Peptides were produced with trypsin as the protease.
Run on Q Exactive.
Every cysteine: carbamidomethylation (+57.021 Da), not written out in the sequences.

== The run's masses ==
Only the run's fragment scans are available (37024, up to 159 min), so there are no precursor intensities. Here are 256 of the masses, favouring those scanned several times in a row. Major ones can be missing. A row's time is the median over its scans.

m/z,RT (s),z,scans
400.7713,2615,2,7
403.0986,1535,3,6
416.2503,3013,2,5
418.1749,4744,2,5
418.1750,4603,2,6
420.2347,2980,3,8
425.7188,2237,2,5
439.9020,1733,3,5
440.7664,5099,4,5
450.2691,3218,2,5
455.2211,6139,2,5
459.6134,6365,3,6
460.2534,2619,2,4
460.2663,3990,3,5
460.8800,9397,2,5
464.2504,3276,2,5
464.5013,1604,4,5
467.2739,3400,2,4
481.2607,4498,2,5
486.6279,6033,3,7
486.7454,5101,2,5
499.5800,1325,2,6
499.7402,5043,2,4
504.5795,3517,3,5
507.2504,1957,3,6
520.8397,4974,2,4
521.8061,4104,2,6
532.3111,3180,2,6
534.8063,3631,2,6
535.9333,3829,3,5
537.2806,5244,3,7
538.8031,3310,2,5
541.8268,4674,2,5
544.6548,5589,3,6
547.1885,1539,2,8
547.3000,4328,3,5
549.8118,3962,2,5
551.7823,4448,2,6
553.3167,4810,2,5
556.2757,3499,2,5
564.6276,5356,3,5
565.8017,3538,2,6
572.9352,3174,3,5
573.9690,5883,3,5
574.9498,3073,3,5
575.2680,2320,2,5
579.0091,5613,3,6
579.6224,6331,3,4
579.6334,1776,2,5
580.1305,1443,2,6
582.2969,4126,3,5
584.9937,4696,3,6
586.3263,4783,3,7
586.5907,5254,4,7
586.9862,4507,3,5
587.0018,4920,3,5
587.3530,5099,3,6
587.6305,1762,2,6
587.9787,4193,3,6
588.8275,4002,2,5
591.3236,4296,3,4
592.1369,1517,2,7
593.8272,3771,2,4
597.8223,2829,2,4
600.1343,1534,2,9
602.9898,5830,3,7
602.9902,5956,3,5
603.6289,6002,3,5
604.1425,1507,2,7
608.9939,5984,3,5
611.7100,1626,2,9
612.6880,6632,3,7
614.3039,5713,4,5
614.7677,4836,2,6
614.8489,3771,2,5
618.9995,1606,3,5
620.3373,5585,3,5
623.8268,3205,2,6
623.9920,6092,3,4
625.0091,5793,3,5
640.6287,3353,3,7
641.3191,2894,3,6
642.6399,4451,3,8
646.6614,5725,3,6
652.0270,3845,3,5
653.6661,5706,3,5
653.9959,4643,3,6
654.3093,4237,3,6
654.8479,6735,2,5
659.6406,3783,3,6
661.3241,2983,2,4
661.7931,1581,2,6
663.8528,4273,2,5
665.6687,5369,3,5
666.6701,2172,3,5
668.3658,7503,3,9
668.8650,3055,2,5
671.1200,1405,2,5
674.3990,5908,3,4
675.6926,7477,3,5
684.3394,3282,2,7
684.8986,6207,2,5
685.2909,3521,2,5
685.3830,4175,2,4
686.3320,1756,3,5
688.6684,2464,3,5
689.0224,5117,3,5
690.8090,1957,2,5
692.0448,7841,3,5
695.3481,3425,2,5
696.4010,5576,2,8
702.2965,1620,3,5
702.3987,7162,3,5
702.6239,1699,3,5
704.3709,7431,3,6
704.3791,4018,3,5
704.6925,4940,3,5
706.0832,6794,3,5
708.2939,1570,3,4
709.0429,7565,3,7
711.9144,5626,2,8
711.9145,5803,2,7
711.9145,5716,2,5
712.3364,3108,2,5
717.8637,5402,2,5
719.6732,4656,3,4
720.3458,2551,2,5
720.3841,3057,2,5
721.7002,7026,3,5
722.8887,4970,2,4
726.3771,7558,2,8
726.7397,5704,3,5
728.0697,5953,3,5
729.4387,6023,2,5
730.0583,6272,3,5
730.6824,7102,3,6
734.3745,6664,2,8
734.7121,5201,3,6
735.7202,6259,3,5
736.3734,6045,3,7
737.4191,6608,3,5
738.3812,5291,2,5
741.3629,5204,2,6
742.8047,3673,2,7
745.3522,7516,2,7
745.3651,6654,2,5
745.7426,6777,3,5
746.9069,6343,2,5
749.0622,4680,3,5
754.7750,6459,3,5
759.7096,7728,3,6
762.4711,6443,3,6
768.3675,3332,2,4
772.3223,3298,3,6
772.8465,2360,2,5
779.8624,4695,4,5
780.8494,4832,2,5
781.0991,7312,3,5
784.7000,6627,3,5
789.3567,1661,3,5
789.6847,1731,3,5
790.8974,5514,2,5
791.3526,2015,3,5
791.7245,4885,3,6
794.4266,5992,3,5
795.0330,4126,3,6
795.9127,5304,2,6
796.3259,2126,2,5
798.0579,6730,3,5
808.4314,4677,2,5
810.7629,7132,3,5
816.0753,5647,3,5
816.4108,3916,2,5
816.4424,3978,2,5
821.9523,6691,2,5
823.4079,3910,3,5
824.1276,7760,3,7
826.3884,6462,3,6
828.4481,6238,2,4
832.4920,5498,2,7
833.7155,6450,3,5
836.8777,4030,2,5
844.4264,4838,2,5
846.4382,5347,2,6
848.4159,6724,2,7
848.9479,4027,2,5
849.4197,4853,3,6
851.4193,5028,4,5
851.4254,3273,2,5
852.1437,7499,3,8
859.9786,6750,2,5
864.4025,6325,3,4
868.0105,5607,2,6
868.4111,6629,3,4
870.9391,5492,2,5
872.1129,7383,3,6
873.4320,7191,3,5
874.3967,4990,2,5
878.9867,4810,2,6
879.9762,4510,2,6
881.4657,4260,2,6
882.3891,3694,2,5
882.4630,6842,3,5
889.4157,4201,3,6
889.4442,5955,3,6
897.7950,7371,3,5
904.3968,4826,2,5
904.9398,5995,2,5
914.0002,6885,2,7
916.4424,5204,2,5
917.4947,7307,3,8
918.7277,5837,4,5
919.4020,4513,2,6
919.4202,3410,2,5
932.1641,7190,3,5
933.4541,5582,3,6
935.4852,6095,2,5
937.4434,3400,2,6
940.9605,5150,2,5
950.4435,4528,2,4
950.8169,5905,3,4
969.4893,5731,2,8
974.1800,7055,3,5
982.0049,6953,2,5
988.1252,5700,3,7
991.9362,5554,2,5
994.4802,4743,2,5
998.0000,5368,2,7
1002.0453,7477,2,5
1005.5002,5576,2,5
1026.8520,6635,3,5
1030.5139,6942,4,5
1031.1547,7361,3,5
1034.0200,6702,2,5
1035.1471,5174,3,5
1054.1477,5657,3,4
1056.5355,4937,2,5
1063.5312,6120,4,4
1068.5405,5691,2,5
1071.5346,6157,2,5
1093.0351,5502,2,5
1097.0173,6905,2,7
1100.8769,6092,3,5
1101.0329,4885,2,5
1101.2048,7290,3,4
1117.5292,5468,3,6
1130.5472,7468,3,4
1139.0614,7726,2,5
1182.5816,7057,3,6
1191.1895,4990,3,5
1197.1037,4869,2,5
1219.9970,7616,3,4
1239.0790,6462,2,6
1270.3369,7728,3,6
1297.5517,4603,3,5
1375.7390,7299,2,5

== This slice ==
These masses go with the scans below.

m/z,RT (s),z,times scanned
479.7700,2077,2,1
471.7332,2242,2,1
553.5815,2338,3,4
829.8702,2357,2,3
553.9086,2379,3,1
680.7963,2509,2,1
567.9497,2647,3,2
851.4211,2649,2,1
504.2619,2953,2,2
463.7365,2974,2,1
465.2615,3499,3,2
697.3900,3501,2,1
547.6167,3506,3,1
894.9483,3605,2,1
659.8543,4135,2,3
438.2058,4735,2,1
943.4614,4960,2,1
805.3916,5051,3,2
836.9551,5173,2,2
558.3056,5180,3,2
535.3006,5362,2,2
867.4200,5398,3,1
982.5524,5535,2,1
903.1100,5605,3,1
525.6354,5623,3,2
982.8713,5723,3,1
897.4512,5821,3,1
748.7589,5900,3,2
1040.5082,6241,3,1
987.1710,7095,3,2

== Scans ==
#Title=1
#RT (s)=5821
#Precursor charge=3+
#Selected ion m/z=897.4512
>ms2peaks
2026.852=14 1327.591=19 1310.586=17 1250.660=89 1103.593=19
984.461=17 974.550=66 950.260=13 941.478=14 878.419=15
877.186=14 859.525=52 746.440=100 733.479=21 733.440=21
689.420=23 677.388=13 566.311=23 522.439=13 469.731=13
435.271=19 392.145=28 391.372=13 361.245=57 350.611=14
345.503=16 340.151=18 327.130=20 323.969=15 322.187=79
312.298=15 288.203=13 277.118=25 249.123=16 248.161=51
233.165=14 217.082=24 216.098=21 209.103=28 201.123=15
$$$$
Possible identities: {"AHLLMNSESQDTIFEDIGSQILTK": "secure"}
Peak assignments:
248.161: y2+
361.245: y3+
689.420: y6+
746.440: y7+
859.525: y8+
974.550: y9+
1103.593: y10+
1250.660: y11+
209.103: b2+
322.187: b3+
435.271: b4+
566.311: b5+
1327.591: b12+
878.419: b8-H2O+
216.098: internal-SQ
217.082: internal-SE
249.123: internal-FE-CO
277.118: internal-FE
392.145: internal-FED

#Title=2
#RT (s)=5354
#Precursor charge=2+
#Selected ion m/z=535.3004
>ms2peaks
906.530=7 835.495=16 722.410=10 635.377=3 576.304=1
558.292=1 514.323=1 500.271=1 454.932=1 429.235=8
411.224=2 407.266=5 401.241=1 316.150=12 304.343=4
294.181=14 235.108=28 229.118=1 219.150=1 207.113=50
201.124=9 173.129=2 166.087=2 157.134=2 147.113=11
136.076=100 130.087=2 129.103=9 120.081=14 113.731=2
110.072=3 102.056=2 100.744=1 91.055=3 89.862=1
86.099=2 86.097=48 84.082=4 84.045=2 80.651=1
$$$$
Possible identities: {"YALSLDIFK": "secure"}
Peak assignments:
147.113: y1+
294.181: y2+
407.266: y3+
635.377: y5+
722.410: y6+
835.495: y7+
906.530: y8+
235.108: b2+
129.103: y1-H2O+
130.087: y1-NH3+
207.113: a2+
173.129: internal-LS-CO
201.124: internal-LS
229.118: internal-LD
316.150: internal-SLD
429.235: internal-LSLD
84.082: imm. K-NH3
86.097: imm. L/I
120.081: imm. F
136.076: imm. Y

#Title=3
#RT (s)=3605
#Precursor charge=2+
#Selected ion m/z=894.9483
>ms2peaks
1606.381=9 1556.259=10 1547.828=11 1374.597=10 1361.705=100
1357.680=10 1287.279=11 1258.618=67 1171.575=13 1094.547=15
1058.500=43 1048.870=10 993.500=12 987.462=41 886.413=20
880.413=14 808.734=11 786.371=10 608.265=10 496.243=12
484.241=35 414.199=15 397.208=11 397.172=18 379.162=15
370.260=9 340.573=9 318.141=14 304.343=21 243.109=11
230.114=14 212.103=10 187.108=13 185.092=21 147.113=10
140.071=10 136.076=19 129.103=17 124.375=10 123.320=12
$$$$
Possible identities: {"QTTTVSLATSSVESYSK": "secure"}
Peak assignments:
147.113: y1+
397.208: y3+
484.241: y4+
886.413: y8+
987.462: y9+
1058.500: y10+
1171.575: y11+
1258.618: y12+
1357.680: y13+
230.114: b2+
129.103: y1-H2O+
212.103: b2-H2O+
414.199: b4-H2O+
187.108: internal-VS
136.076: imm. Y

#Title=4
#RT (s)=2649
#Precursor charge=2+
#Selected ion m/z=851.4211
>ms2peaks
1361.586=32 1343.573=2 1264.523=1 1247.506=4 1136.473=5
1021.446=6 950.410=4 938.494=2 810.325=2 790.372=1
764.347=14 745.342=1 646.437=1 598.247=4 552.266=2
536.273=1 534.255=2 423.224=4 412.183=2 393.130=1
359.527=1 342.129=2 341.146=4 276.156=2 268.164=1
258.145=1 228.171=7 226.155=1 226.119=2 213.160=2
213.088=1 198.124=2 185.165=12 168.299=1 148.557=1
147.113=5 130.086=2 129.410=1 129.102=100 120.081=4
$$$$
Possible identities: {"IVKPQDAGEPDEFEK": "secure"}
Peak assignments:
147.113: y1+
276.156: y2+
423.224: y3+
552.266: y4+
764.347: y6+
950.410: y8+
1021.446: y9+
1136.473: y10+
1264.523: y11+
1361.586: y12+
745.342: y13++
213.160: b2+
938.494: b9+
129.102: y1-H2O+
130.086: y1-NH3+
258.145: y2-H2O+
534.255: y4-H2O+
1247.506: y11-NH3+
1343.573: y12-H2O+
185.165: a2+
198.124: internal-PQ-CO
213.088: internal-PD
226.119: internal-PQ
226.155: internal-KP
228.171: internal-VK
341.146: internal-PQD
342.129: internal-EPD
412.183: internal-PQDA
598.247: internal-PQDAGE
120.081: imm. F

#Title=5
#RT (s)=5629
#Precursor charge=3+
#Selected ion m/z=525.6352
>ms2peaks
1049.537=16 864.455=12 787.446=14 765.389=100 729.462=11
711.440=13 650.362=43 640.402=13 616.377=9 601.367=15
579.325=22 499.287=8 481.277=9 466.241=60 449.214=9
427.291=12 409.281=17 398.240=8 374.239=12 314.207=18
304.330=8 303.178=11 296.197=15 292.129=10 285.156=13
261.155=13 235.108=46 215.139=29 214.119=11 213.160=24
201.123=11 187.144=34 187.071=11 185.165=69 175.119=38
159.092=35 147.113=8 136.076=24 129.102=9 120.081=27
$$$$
Possible identities: {"VITLVNAVDAIYQR": "secure"}
Peak assignments:
175.119: y1+
303.178: y2+
466.241: y3+
579.325: y4+
650.362: y5+
765.389: y6+
864.455: y7+
1049.537: y9+
213.160: b2+
314.207: b3+
427.291: b4+
640.402: b6+
711.440: b7+
449.214: y3-NH3+
296.197: b3-H2O+
409.281: b4-H2O+
185.165: a2+
187.071: internal-DA
187.144: internal-IT-CO
214.119: internal-VN
215.139: internal-IT
285.156: internal-VNA
292.129: internal-YQ
398.240: internal-LVNA
136.076: imm. Y

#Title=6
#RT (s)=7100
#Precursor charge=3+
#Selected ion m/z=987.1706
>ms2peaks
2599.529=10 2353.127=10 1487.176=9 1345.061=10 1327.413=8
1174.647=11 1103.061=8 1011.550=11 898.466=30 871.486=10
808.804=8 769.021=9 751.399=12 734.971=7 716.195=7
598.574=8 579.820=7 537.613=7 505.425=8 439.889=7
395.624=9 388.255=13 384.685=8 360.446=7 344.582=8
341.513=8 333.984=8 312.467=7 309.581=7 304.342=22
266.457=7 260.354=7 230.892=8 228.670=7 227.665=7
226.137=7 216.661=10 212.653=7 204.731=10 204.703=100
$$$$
Possible identities: {"KLSISNLDFGVSDSDIQELFSEFGALK": "uncertain"}
Peak assignments:
388.255: y4+
751.399: y7+
898.466: y8+
1011.550: y9+
871.486: b8+
1174.647: b11+
212.653: b4-H2O++

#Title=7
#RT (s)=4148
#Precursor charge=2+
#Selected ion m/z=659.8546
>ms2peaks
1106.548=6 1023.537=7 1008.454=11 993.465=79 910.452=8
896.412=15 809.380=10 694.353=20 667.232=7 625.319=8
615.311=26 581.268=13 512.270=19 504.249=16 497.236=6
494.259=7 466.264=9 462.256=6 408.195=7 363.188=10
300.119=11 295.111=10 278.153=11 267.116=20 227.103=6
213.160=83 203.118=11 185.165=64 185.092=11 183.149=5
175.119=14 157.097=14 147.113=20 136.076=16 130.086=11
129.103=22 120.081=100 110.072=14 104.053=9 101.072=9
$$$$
Possible identities: {"LVIPSDLGYGER": "secure"}
Peak assignments:
175.119: y1+
581.268: y5+
694.353: y6+
809.380: y7+
896.412: y8+
993.465: y9+
497.236: y9++
1106.548: y10+
213.160: b2+
185.165: a2+
157.097: internal-PS-CO
185.092: internal-PS
300.119: internal-PSD
136.076: imm. Y

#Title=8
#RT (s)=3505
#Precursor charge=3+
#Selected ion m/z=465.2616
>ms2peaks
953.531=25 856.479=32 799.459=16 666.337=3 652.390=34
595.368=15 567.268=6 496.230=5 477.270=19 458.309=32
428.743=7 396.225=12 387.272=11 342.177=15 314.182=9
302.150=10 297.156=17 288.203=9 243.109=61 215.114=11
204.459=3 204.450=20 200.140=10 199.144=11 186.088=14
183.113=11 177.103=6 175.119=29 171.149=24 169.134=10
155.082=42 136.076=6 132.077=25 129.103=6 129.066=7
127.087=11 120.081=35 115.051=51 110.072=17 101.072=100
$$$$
Possible identities: {"GGQVVPGFGHAVLR": "secure"}
Peak assignments:
175.119: y1+
288.203: y2+
387.272: y3+
458.309: y4+
595.368: y5+
652.390: y6+
799.459: y7+
856.479: y8+
428.743: y8++
953.531: y9+
477.270: y9++
115.051: b2+
243.109: b3+
342.177: b4+
215.114: a3+
314.182: a4+
127.087: internal-PG-CO
155.082: internal-PG
171.149: internal-VV-CO
186.088: internal-GQ
199.144: internal-VV
302.150: internal-PGF
496.230: internal-PGFGH
567.268: internal-PGFGHA
101.072: imm. Q
110.072: imm. H
120.081: imm. F

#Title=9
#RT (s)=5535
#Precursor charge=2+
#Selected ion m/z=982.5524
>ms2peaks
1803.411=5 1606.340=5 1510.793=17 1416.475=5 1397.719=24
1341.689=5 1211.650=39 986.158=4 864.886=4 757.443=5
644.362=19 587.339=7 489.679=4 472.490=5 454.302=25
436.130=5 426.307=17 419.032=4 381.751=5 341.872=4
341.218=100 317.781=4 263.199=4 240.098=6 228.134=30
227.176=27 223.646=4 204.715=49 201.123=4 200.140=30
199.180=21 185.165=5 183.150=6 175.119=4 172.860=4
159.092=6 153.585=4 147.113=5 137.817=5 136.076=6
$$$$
Possible identities: none found

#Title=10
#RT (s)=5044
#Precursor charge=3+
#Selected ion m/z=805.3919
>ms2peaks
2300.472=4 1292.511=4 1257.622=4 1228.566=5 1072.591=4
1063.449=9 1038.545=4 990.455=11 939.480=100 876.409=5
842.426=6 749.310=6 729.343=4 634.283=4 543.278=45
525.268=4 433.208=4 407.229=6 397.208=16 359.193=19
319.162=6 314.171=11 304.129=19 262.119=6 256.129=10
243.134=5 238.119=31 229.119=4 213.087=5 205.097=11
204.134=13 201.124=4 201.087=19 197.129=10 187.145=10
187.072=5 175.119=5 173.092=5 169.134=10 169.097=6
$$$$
Possible identities: {"AEIEQSAFNPASMVPGIEPSPDK": "probable"}
Peak assignments:
359.193: y3+
543.278: y5+
842.426: y8+
939.480: y9+
1038.545: y10+
201.087: b2+
314.171: b3+
729.343: b7+
876.409: b8+
990.455: b9+
525.268: y5-H2O+
173.092: a2+
169.097: internal-PA
169.134: internal-VP-CO
197.129: internal-VP
213.087: internal-PD
238.119: internal-PAS-H2O
243.134: internal-EI
256.129: internal-PAS
262.119: internal-FN
397.208: internal-PGIE

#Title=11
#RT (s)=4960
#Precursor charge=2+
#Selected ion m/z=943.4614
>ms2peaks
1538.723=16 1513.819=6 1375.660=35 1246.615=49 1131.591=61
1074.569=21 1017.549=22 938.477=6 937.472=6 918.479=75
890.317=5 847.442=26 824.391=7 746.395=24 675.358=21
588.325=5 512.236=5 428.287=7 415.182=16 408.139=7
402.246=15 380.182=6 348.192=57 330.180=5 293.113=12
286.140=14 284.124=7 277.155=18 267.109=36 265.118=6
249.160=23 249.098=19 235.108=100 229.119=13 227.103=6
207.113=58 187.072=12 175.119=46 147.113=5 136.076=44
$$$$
Possible identities: {"SFLYEDGGVATASWNIR": "secure"}
Peak assignments:
175.119: y1+
402.246: y3+
588.325: y4+
675.358: y5+
746.395: y6+
847.442: y7+
918.479: y8+
1017.549: y9+
1074.569: y10+
1131.591: y11+
1246.615: y12+
1375.660: y13+
1538.723: y14+
235.108: b2+
348.192: b3+
330.180: b3-H2O+
207.113: a2+
249.160: internal-LY-CO
265.118: internal-YE-CO
277.155: internal-LY
293.113: internal-YE
408.139: internal-YED
136.076: imm. Y

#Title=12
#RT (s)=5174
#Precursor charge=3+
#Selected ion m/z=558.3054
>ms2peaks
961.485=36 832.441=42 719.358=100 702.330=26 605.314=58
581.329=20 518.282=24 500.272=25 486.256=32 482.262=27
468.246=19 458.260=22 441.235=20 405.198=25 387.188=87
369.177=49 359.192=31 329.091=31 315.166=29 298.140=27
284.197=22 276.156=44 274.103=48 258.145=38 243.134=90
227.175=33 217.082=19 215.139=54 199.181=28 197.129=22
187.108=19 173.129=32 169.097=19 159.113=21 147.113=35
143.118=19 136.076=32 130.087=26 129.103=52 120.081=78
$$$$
Possible identities: {"VSEGLLLEINSLEEK": "secure"}
Peak assignments:
147.113: y1+
276.156: y2+
405.198: y3+
518.282: y4+
605.314: y5+
719.358: y6+
832.441: y7+
961.485: y8+
187.108: b2+
486.256: b5+
129.103: y1-H2O+
130.087: y1-NH3+
258.145: y2-H2O+
387.188: y3-H2O+
500.272: y4-H2O+
702.330: y6-NH3+
169.097: b2-H2O+
298.140: b3-H2O+
468.246: b5-H2O+
581.329: b6-H2O+
159.113: a2+
458.260: a5+
199.181: internal-LL-CO
215.139: internal-LE-CO
217.082: internal-SE
227.175: internal-LL
243.134: internal-LE
274.103: internal-SEG
284.197: internal-GLL
315.166: internal-INS

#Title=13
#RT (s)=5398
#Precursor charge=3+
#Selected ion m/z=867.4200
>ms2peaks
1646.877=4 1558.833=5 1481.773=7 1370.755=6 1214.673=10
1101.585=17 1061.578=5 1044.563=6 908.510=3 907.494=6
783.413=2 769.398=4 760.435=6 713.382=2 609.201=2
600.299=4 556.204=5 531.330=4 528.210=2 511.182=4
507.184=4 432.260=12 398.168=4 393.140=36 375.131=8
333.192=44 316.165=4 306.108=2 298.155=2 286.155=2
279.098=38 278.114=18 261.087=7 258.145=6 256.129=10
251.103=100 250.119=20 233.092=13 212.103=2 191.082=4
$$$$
Possible identities: {"DYDYDNPASSTGVIGHFTQVVWK as its M+1 isotope": "probable"}
Peak assignments:
333.192: y2+
432.260: y3+
531.330: y4+
760.435: y6+
1044.563: y8+
1101.585: y9+
1214.673: y10+
1370.755: y12+
1558.833: y14+
279.098: b2+
316.165: y2-NH3+
261.087: b2-H2O+
251.103: a2+
212.103: internal-NP
256.129: internal-PAS
258.145: internal-TGV
286.155: internal-VW
393.140: internal-YDN
398.168: internal-DNPA

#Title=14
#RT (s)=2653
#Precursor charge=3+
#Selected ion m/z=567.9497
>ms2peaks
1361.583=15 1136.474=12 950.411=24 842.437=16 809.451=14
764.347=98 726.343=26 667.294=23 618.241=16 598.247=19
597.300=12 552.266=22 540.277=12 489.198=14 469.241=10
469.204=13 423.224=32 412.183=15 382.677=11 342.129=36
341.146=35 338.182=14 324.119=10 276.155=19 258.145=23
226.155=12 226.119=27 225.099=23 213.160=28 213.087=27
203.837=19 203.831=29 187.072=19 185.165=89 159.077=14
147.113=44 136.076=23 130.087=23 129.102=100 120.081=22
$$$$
The same neutral mass as scan 4, in a different charge state and at about the same time. Shared peaks include scan 4's y1+, y2+, y3+, y4+, y6+, y8+, y10+ and y12+.
Possible identities: {"IVKPQDAGEPDEFEK": "secure"}
Peak assignments:
147.113: y1+
276.155: y2+
423.224: y3+
552.266: y4+
667.294: y5+
764.347: y6+
382.677: y6++
950.411: y8+
1136.474: y10+
1361.583: y12+
213.160: b2+
809.451: b8+
129.102: y1-H2O+
130.087: y1-NH3+
258.145: y2-H2O+
185.165: a2+
159.077: internal-DA-CO
187.072: internal-DA
213.087: internal-PD
226.119: internal-PQ
226.155: internal-KP
324.119: internal-EPD-H2O
341.146: internal-PQD
342.129: internal-EPD
412.183: internal-PQDA
469.204: internal-PQDAG
469.241: internal-KPQD
489.198: internal-PDEF
598.247: internal-PQDAGE
618.241: internal-PDEFE
120.081: imm. F

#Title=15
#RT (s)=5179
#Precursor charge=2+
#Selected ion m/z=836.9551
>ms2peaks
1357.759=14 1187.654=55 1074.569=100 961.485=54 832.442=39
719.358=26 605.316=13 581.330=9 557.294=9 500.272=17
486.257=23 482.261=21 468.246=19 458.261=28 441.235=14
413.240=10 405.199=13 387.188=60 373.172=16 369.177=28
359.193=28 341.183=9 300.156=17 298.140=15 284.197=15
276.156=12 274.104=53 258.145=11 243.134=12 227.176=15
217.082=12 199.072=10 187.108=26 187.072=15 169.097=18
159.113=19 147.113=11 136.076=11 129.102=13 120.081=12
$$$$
The same neutral mass as scan 12, at another charge and at about the same time. The peaks in common include scan 12's b5+, y1+, y2+, y3+, y5+, y6+, y7+ and y8+.
Possible identities: {"VSEGLLLEINSLEEK": "secure"}
Peak assignments:
147.113: y1+
276.156: y2+
405.199: y3+
605.316: y5+
719.358: y6+
832.442: y7+
961.485: y8+
1074.569: y9+
1187.654: y10+
1357.759: y12+
187.108: b2+
373.172: b4+
486.257: b5+
129.102: y1-H2O+
258.145: y2-H2O+
387.188: y3-H2O+
500.272: y4-H2O+
169.097: b2-H2O+
298.140: b3-H2O+
468.246: b5-H2O+
581.330: b6-H2O+
159.113: a2+
458.261: a5+
187.072: internal-EG
199.072: internal-SE-H2O
217.082: internal-SE
227.176: internal-LL
243.134: internal-LE
274.104: internal-SEG
284.197: internal-GLL
300.156: internal-EGL
413.240: internal-EGLL

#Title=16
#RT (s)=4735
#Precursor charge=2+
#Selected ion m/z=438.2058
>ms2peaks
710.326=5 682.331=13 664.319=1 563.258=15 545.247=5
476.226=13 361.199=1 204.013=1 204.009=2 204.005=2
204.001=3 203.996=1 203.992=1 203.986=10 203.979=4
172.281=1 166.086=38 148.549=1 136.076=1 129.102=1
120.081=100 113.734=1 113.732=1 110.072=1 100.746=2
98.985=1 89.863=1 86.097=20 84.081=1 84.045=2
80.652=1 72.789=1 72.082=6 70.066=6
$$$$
Possible identities: {"RGFDSFF": "probable"}
Peak assignments:
166.086: y1+
361.199: b3+
476.226: b4+
563.258: b5+
710.326: b6+
545.247: b5-H2O+
682.331: a6+
120.081: imm. F

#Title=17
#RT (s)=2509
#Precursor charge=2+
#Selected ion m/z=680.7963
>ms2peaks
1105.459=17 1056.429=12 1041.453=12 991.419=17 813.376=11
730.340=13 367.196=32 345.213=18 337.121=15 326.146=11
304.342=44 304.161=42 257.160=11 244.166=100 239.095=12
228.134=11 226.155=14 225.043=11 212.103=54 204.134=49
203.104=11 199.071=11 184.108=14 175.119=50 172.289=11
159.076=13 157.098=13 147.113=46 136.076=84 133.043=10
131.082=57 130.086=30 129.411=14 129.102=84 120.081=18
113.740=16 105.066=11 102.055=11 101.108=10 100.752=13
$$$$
Possible identities: {"SAPNNM[Oxidation]FSEYGK": "secure"}
Peak assignments:
147.113: y1+
204.134: y2+
367.196: y3+
730.340: y6+
991.419: y8+
1105.459: y9+
159.076: b2+
129.102: y1-H2O+
130.086: y1-NH3+
813.376: y7-CH4SO+
131.082: a2+
228.134: a3+
326.146: internal-PNN
101.108: imm. K
102.055: imm. E
120.081: imm. F
136.076: imm. Y

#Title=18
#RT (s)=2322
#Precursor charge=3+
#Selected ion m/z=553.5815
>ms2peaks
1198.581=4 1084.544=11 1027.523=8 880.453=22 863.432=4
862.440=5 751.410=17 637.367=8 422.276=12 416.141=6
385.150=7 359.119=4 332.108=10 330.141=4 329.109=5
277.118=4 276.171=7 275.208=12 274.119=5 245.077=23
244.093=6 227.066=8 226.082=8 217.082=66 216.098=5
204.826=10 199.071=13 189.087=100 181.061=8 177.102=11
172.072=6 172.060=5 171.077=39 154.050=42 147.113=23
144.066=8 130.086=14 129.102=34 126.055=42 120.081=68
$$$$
Possible identities: {"SEDENGFENSQFKK": "secure"}
Peak assignments:
147.113: y1+
275.208: y2+
422.276: y3+
637.367: y5+
751.410: y6+
880.453: y7+
1027.523: y8+
1084.544: y9+
1198.581: y10+
217.082: b2+
332.108: b3+
129.102: y1-H2O+
130.086: y1-NH3+
862.440: y7-H2O+
863.432: y7-NH3+
199.071: b2-H2O+
189.087: a2+
172.072: internal-NG
216.098: internal-SQ
226.082: internal-EN-H2O
227.066: internal-ED-H2O
244.093: internal-EN
245.077: internal-ED
276.171: internal-FK
277.118: internal-FE
330.141: internal-NSQ
359.119: internal-DEN
416.141: internal-DENG
120.081: imm. F

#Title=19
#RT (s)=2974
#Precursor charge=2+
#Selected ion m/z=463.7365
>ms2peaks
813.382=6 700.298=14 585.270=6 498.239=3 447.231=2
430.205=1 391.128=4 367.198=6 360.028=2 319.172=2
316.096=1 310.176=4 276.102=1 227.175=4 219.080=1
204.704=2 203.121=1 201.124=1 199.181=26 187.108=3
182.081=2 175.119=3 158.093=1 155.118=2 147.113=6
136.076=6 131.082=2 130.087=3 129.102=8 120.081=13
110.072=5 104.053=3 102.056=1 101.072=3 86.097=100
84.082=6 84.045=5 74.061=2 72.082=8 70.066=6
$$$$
Possible identities: {"LLDSMGYK": "secure"}
Peak assignments:
147.113: y1+
310.176: y2+
367.198: y3+
498.239: y4+
585.270: y5+
700.298: y6+
813.382: y7+
227.175: b2+
129.102: y1-H2O+
130.087: y1-NH3+
199.181: a2+
219.080: internal-SM
276.102: internal-SMG
391.128: internal-DSMG
84.082: imm. K-NH3
86.097: imm. L/I
104.053: imm. M
136.076: imm. Y

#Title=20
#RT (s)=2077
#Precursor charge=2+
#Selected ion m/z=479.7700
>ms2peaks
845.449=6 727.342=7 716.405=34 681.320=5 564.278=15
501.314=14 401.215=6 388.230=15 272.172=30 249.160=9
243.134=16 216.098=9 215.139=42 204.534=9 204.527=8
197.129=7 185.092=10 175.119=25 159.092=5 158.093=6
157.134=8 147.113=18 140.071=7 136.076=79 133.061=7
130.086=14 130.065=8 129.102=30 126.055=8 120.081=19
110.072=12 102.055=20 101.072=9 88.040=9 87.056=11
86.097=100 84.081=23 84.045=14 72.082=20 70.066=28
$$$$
Possible identities: {"LESQLAAAR": "secure"}
Peak assignments:
175.119: y1+
388.230: y4+
501.314: y5+
716.405: y7+
845.449: y8+
243.134: b2+
158.093: y1-NH3+
215.139: a2+
84.045: imm. E-H2O
86.097: imm. L/I
101.072: imm. Q
102.055: imm. E

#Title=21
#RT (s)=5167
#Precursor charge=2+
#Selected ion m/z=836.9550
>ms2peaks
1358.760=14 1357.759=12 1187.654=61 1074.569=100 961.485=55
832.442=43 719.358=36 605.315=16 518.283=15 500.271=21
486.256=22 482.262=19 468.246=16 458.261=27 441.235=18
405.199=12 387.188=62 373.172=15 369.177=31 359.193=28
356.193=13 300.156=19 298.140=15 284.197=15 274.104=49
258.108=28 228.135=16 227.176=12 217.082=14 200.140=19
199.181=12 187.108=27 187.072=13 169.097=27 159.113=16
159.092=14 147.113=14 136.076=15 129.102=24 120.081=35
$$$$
The same precursor as scan 15 and at about the same time. Recurring here: that scan's y3+, y5+, y6+, y7+, y8+, y9+, y10+ and y12+.
Possible identities: {"VSEGLLLEINSLEEK": "secure"}
Peak assignments:
147.113: y1+
405.199: y3+
518.283: y4+
605.315: y5+
719.358: y6+
832.442: y7+
961.485: y8+
1074.569: y9+
1187.654: y10+
1357.759: y12+
187.108: b2+
373.172: b4+
486.256: b5+
129.102: y1-H2O+
387.188: y3-H2O+
500.271: y4-H2O+
169.097: b2-H2O+
298.140: b3-H2O+
468.246: b5-H2O+
159.113: a2+
458.261: a5+
187.072: internal-EG
199.181: internal-LL-CO
200.140: internal-IN-CO
217.082: internal-SE
227.176: internal-LL
228.135: internal-IN
274.104: internal-SEG
284.197: internal-GLL
300.156: internal-EGL
1358.760: y12+ iso1

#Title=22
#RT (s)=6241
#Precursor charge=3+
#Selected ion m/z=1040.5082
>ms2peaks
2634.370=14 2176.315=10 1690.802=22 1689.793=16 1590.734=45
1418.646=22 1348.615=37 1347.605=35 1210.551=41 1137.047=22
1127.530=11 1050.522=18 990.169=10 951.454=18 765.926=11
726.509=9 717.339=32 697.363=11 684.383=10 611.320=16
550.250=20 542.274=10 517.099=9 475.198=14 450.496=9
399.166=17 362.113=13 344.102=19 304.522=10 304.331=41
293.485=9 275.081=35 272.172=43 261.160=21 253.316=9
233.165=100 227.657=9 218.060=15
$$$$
Possible identities: {"FICGGSLIAPDWIVTAAHCVASSRPPSSY": "probable"}
Peak assignments:
550.250: y5+
951.454: y9+
1050.522: y10+
1210.551: y11+
1347.605: y12+
1418.646: y13+
1590.734: y15+
1689.793: y16+
261.160: b2+
1127.530: y21-H2O++
717.339: b7-H2O+
233.165: a2+
218.060: internal-CG
275.081: internal-CGG
362.113: internal-CGGS
399.166: internal-PDW
611.320: internal-PDWIV
1348.615: y12+ iso1
1690.802: y16+ iso1

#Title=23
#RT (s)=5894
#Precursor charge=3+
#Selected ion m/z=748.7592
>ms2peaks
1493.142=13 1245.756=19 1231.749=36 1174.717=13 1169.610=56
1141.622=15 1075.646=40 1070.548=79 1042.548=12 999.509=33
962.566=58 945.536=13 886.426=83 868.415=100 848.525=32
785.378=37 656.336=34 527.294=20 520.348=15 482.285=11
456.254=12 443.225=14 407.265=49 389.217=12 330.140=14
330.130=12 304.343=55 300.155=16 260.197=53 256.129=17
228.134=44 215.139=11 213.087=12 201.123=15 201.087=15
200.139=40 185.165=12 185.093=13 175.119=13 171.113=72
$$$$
Possible identities: {"RAVEAEETIAVLNSQLLFLK": "secure"}
Peak assignments:
260.197: y2+
407.265: y3+
520.348: y4+
848.525: y7+
962.566: y8+
1075.646: y9+
1174.717: y10+
1245.756: y11+
456.254: b4+
527.294: b5+
656.336: b6+
785.378: b7+
886.426: b8+
999.509: b9+
1070.548: b10+
1169.610: b11+
945.536: y8-NH3+
868.415: b8-H2O+
1042.548: a10+
1141.622: a11+
171.113: internal-AV
200.139: internal-LN-CO
201.087: internal-EA
215.139: internal-TI
228.134: internal-LN
300.155: internal-AVE
330.130: internal-EAE
330.140: internal-NSQ
443.225: internal-LNSQ

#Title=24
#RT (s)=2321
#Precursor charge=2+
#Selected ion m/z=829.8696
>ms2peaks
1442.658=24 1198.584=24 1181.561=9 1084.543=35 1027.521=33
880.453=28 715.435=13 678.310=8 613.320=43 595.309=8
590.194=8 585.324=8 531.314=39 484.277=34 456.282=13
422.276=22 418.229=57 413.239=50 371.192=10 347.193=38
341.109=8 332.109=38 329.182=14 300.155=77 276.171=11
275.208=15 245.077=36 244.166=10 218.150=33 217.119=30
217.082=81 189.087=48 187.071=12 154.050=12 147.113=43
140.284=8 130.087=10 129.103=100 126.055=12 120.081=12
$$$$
Same neutral mass as scan 18, at another charge and at about the same time. Shared peaks include scan 18's b3+, y1+, y2+, y3+, y7+, y8+, y9+ and y10+.
Possible identities: {"SEDENGFENSQFKK": "secure"}
Peak assignments:
147.113: y1+
275.208: y2+
422.276: y3+
880.453: y7+
1027.521: y8+
1084.543: y9+
1198.584: y10+
1442.658: y12+
217.082: b2+
332.109: b3+
129.103: y1-H2O+
130.087: y1-NH3+
1181.561: y10-NH3+
189.087: a2+
120.081: imm. F

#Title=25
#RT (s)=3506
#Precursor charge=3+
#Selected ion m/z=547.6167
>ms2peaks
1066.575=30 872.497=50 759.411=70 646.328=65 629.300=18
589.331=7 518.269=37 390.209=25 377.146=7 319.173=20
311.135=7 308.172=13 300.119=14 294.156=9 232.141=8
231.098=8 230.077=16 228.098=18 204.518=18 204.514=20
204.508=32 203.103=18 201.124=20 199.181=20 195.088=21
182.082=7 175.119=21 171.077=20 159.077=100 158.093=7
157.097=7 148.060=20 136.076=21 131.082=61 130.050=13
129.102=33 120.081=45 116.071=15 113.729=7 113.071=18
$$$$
Possible identities: {"TGSTEVGHLIQQASGR": "secure"}
Peak assignments:
175.119: y1+
232.141: y2+
319.173: y3+
390.209: y4+
518.269: y5+
646.328: y6+
759.411: y7+
872.497: y8+
1066.575: y10+
159.077: b2+
158.093: y1-NH3+
629.300: y6-NH3+
228.098: b3-H2O+
131.082: a2+
129.102: internal-VG-CO
157.097: internal-VG
195.088: internal-GH
203.103: internal-TE-CO
231.098: internal-TE
294.156: internal-VGH
308.172: internal-GHL

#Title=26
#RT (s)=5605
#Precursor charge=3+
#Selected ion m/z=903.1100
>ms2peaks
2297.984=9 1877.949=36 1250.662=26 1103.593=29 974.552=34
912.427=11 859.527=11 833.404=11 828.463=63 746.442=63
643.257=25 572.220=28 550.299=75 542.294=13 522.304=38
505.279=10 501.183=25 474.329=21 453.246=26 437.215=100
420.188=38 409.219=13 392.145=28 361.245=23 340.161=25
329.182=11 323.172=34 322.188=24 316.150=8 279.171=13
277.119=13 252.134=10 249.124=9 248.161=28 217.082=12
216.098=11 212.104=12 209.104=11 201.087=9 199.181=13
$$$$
Relative to scan 1, the neutral mass is about 16.98 Da heavier. Recurring here: scan 1's b3+, y2+, y3+, y7+, y8+, y9+, y10+ and y11+.
Possible identities: {"AHLLM[Oxidation]NSESQ[Deamidated]DTIFEDIGSQILTK": "favoured", "AHLLM[Oxidation]N[Deamidated]SESQDTIFEDIGSQILTK": "outside chance"}
Peak assignments for the leading candidate:
248.161: y2+
361.245: y3+
474.329: y4+
746.442: y7+
859.527: y8+
974.552: y9+
1103.593: y10+
1250.662: y11+
209.104: b2+
322.188: b3+
912.427: b8+
329.182: internal-SQI
392.145: internal-FED

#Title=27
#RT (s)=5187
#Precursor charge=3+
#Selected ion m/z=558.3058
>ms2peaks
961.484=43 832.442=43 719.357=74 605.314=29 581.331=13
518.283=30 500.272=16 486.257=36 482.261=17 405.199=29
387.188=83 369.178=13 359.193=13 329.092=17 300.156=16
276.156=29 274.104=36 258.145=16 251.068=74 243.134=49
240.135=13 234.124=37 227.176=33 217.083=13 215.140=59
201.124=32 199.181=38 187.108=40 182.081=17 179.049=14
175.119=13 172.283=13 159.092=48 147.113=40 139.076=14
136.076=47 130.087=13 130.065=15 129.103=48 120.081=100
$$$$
The same neutral mass as scan 15, at another charge and at about the same time. Shared peaks include scan 15's b5+, y1+, y2+, y3+, y5+, y6+, y7+ and y8+.
Possible identities: {"VSEGLLLEINSLEEK": "secure"}
Peak assignments:
147.113: y1+
276.156: y2+
405.199: y3+
518.283: y4+
605.314: y5+
719.357: y6+
832.442: y7+
961.484: y8+
187.108: b2+
486.257: b5+
129.103: y1-H2O+
130.087: y1-NH3+
258.145: y2-H2O+
387.188: y3-H2O+
500.272: y4-H2O+
581.331: b6-H2O+
199.181: internal-LL-CO
201.124: internal-SL
215.140: internal-LE-CO
217.083: internal-SE
227.176: internal-LL
243.134: internal-LE
274.104: internal-SEG
300.156: internal-EGL

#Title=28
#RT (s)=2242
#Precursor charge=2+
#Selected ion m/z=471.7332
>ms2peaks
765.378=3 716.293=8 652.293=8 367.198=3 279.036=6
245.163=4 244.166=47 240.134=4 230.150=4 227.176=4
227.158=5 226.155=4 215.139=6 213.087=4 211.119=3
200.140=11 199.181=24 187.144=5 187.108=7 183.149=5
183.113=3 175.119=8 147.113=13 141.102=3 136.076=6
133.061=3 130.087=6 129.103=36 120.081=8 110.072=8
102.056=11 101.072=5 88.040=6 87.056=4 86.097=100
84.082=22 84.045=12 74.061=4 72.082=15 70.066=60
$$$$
Compared with scan 19, this peptide measures about 15.99 Da heavier. Recurring here: that scan's b2+, y1+ and y3+. Moved by the same mass: scan 19's y6+ to 716.293.
Possible identities: {"LLDSM[Oxidation]GYK": "probable"}
Peak assignments:
147.113: y1+
367.198: y3+
716.293: y6+
227.176: b2+
129.103: y1-H2O+
130.087: y1-NH3+
652.293: y6-CH4SO+
765.378: y7-CH4SO+
199.181: a2+
84.082: imm. K-NH3
86.097: imm. L/I
88.040: imm. D
136.076: imm. Y

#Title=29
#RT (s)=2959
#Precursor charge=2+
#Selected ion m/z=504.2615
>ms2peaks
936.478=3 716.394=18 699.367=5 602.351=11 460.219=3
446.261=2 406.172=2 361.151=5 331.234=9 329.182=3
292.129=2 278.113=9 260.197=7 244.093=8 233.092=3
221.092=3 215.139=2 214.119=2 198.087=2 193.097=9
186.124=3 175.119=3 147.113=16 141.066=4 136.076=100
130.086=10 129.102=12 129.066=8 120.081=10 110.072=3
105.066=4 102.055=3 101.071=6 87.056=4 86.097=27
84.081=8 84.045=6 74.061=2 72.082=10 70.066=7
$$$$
Possible identities: {"AGYNVGDALK": "secure"}
Peak assignments:
147.113: y1+
260.197: y2+
331.234: y3+
446.261: y4+
602.351: y6+
716.394: y7+
936.478: y9+
129.066: b2+
292.129: b3+
406.172: b4+
129.102: y1-H2O+
130.086: y1-NH3+
699.367: y7-NH3+
101.071: a2+
186.124: internal-NV-CO
193.097: internal-GY-CO
214.119: internal-NV
221.092: internal-GY
244.093: internal-GDA
278.113: internal-YN
72.082: imm. V
84.081: imm. K-NH3
86.097: imm. L/I
87.056: imm. N
136.076: imm. Y

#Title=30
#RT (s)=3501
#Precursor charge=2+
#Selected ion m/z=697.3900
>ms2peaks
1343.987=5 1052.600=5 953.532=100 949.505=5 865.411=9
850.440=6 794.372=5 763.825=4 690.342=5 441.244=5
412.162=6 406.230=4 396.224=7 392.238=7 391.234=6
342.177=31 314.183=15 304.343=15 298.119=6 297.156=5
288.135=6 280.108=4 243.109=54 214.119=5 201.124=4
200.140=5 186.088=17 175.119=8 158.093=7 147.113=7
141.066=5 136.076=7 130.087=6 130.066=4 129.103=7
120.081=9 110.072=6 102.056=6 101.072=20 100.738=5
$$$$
Same neutral mass as scan 8, in a different charge state and at about the same time. Recurring here: scan 8's b3+, b4+, y1+ and y9+.
Possible identities: {"GGQVVPGFGHAVLR": "probable"}
Peak assignments:
175.119: y1+
953.532: y9+
1052.600: y10+
243.109: b3+
342.177: b4+
441.244: b5+
158.093: y1-NH3+
314.183: a4+
186.088: internal-GQ
101.072: imm. Q
110.072: imm. H
120.081: imm. F

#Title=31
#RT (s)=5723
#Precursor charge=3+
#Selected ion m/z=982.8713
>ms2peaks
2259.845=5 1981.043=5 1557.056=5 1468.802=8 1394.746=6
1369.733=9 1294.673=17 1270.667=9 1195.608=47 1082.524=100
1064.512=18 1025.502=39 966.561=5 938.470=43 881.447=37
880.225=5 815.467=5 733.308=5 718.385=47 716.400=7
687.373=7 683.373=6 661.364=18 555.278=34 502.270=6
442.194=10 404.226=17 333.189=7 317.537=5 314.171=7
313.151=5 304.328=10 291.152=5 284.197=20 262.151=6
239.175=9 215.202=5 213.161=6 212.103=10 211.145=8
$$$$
Possible identities: {"LAVPNTEIKPLYDVVVIGSGYGGSIAASR": "probable"}
Peak assignments:
262.151: y2+
333.189: y3+
404.226: y4+
661.364: y7+
718.385: y8+
881.447: y9+
938.470: y10+
1025.502: y11+
1082.524: y12+
1195.608: y13+
1294.673: y14+
1981.043: y20+
284.197: b3+
966.561: b9+
1064.512: y12-H2O+
211.145: internal-PL
212.103: internal-PN
213.161: internal-VI
313.151: internal-PNT
314.171: internal-DVV
442.194: internal-PNTE
555.278: internal-PNTEI
683.373: internal-PNTEIK
687.373: internal-PLYDVV

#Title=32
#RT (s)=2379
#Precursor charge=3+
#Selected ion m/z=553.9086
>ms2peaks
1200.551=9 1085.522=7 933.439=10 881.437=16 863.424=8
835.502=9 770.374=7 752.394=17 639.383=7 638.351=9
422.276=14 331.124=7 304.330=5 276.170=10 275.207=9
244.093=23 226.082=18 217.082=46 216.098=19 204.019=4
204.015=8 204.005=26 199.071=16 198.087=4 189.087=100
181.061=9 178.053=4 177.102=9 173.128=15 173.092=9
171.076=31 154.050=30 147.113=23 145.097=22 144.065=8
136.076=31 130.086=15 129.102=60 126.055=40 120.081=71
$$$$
Against scan 24, this peptide measures about 0.98 Da heavier. The peaks in common include that scan's b2+, y1+, y2+ and y3+. Shifted by that mass: that scan's y7+ to 881.437, y9+ to 1085.522.
Possible identities: {"SEDENGFENSQ[Deamidated]FKK": "probable", "SEDENGFEN[Deamidated]SQFKK": "outside chance"}
These differ only in where the modification sits.
Peak assignments for the leading candidate:
147.113: y1+
275.207: y2+
422.276: y3+
638.351: y5+
752.394: y6+
881.437: y7+
1085.522: y9+
217.082: b2+
129.102: y1-H2O+
130.086: y1-NH3+
863.424: y7-H2O+
199.071: b2-H2O+
189.087: a2+
216.098: internal-EN-CO
226.082: internal-EN-H2O
244.093: internal-EN
276.170: internal-FK
331.124: internal-ENS
120.081: imm. F

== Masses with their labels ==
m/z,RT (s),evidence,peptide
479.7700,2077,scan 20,LESQLAAAR
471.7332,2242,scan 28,LLDSM[Oxidation]GYK
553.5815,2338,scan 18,SEDENGFENSQFKK
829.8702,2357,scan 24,SEDENGFENSQFKK
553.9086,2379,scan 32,SEDENGFENSQ[Deamidated]FKK (site uncertain)
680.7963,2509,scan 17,SAPNNM[Oxidation]FSEYGK
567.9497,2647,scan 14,IVKPQDAGEPDEFEK
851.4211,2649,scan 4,IVKPQDAGEPDEFEK
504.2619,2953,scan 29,AGYNVGDALK
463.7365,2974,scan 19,LLDSMGYK
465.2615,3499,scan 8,GGQVVPGFGHAVLR
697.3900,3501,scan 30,GGQVVPGFGHAVLR
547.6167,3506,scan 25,TGSTEVGHLIQQASGR
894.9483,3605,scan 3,QTTTVSLATSSVESYSK
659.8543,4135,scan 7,LVIPSDLGYGER
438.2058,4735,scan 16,RGFDSFF
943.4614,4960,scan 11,SFLYEDGGVATASWNIR
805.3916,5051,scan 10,AEIEQSAFNPASMVPGIEPSPDK
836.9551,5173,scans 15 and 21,VSEGLLLEINSLEEK
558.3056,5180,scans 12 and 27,VSEGLLLEINSLEEK
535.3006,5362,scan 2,YALSLDIFK
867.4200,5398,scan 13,DYDYDNPASSTGVIGHFTQVVWK as its M+1 isotope
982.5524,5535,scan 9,unassigned
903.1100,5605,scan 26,AHLLM[Oxidation]NSESQ[Deamidated]DTIFEDIGSQILTK (uncertain)
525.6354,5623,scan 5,VITLVNAVDAIYQR
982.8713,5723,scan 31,LAVPNTEIKPLYDVVVIGSGYGGSIAASR
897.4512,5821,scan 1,AHLLMNSESQDTIFEDIGSQILTK
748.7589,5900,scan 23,RAVEAEETIAVLNSQLLFLK
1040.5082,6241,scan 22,FICGGSLIAPDWIVTAAHCVASSRPPSSY
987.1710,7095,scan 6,KLSISNLDFGVSDSDIQELFSEFGALK (uncertain)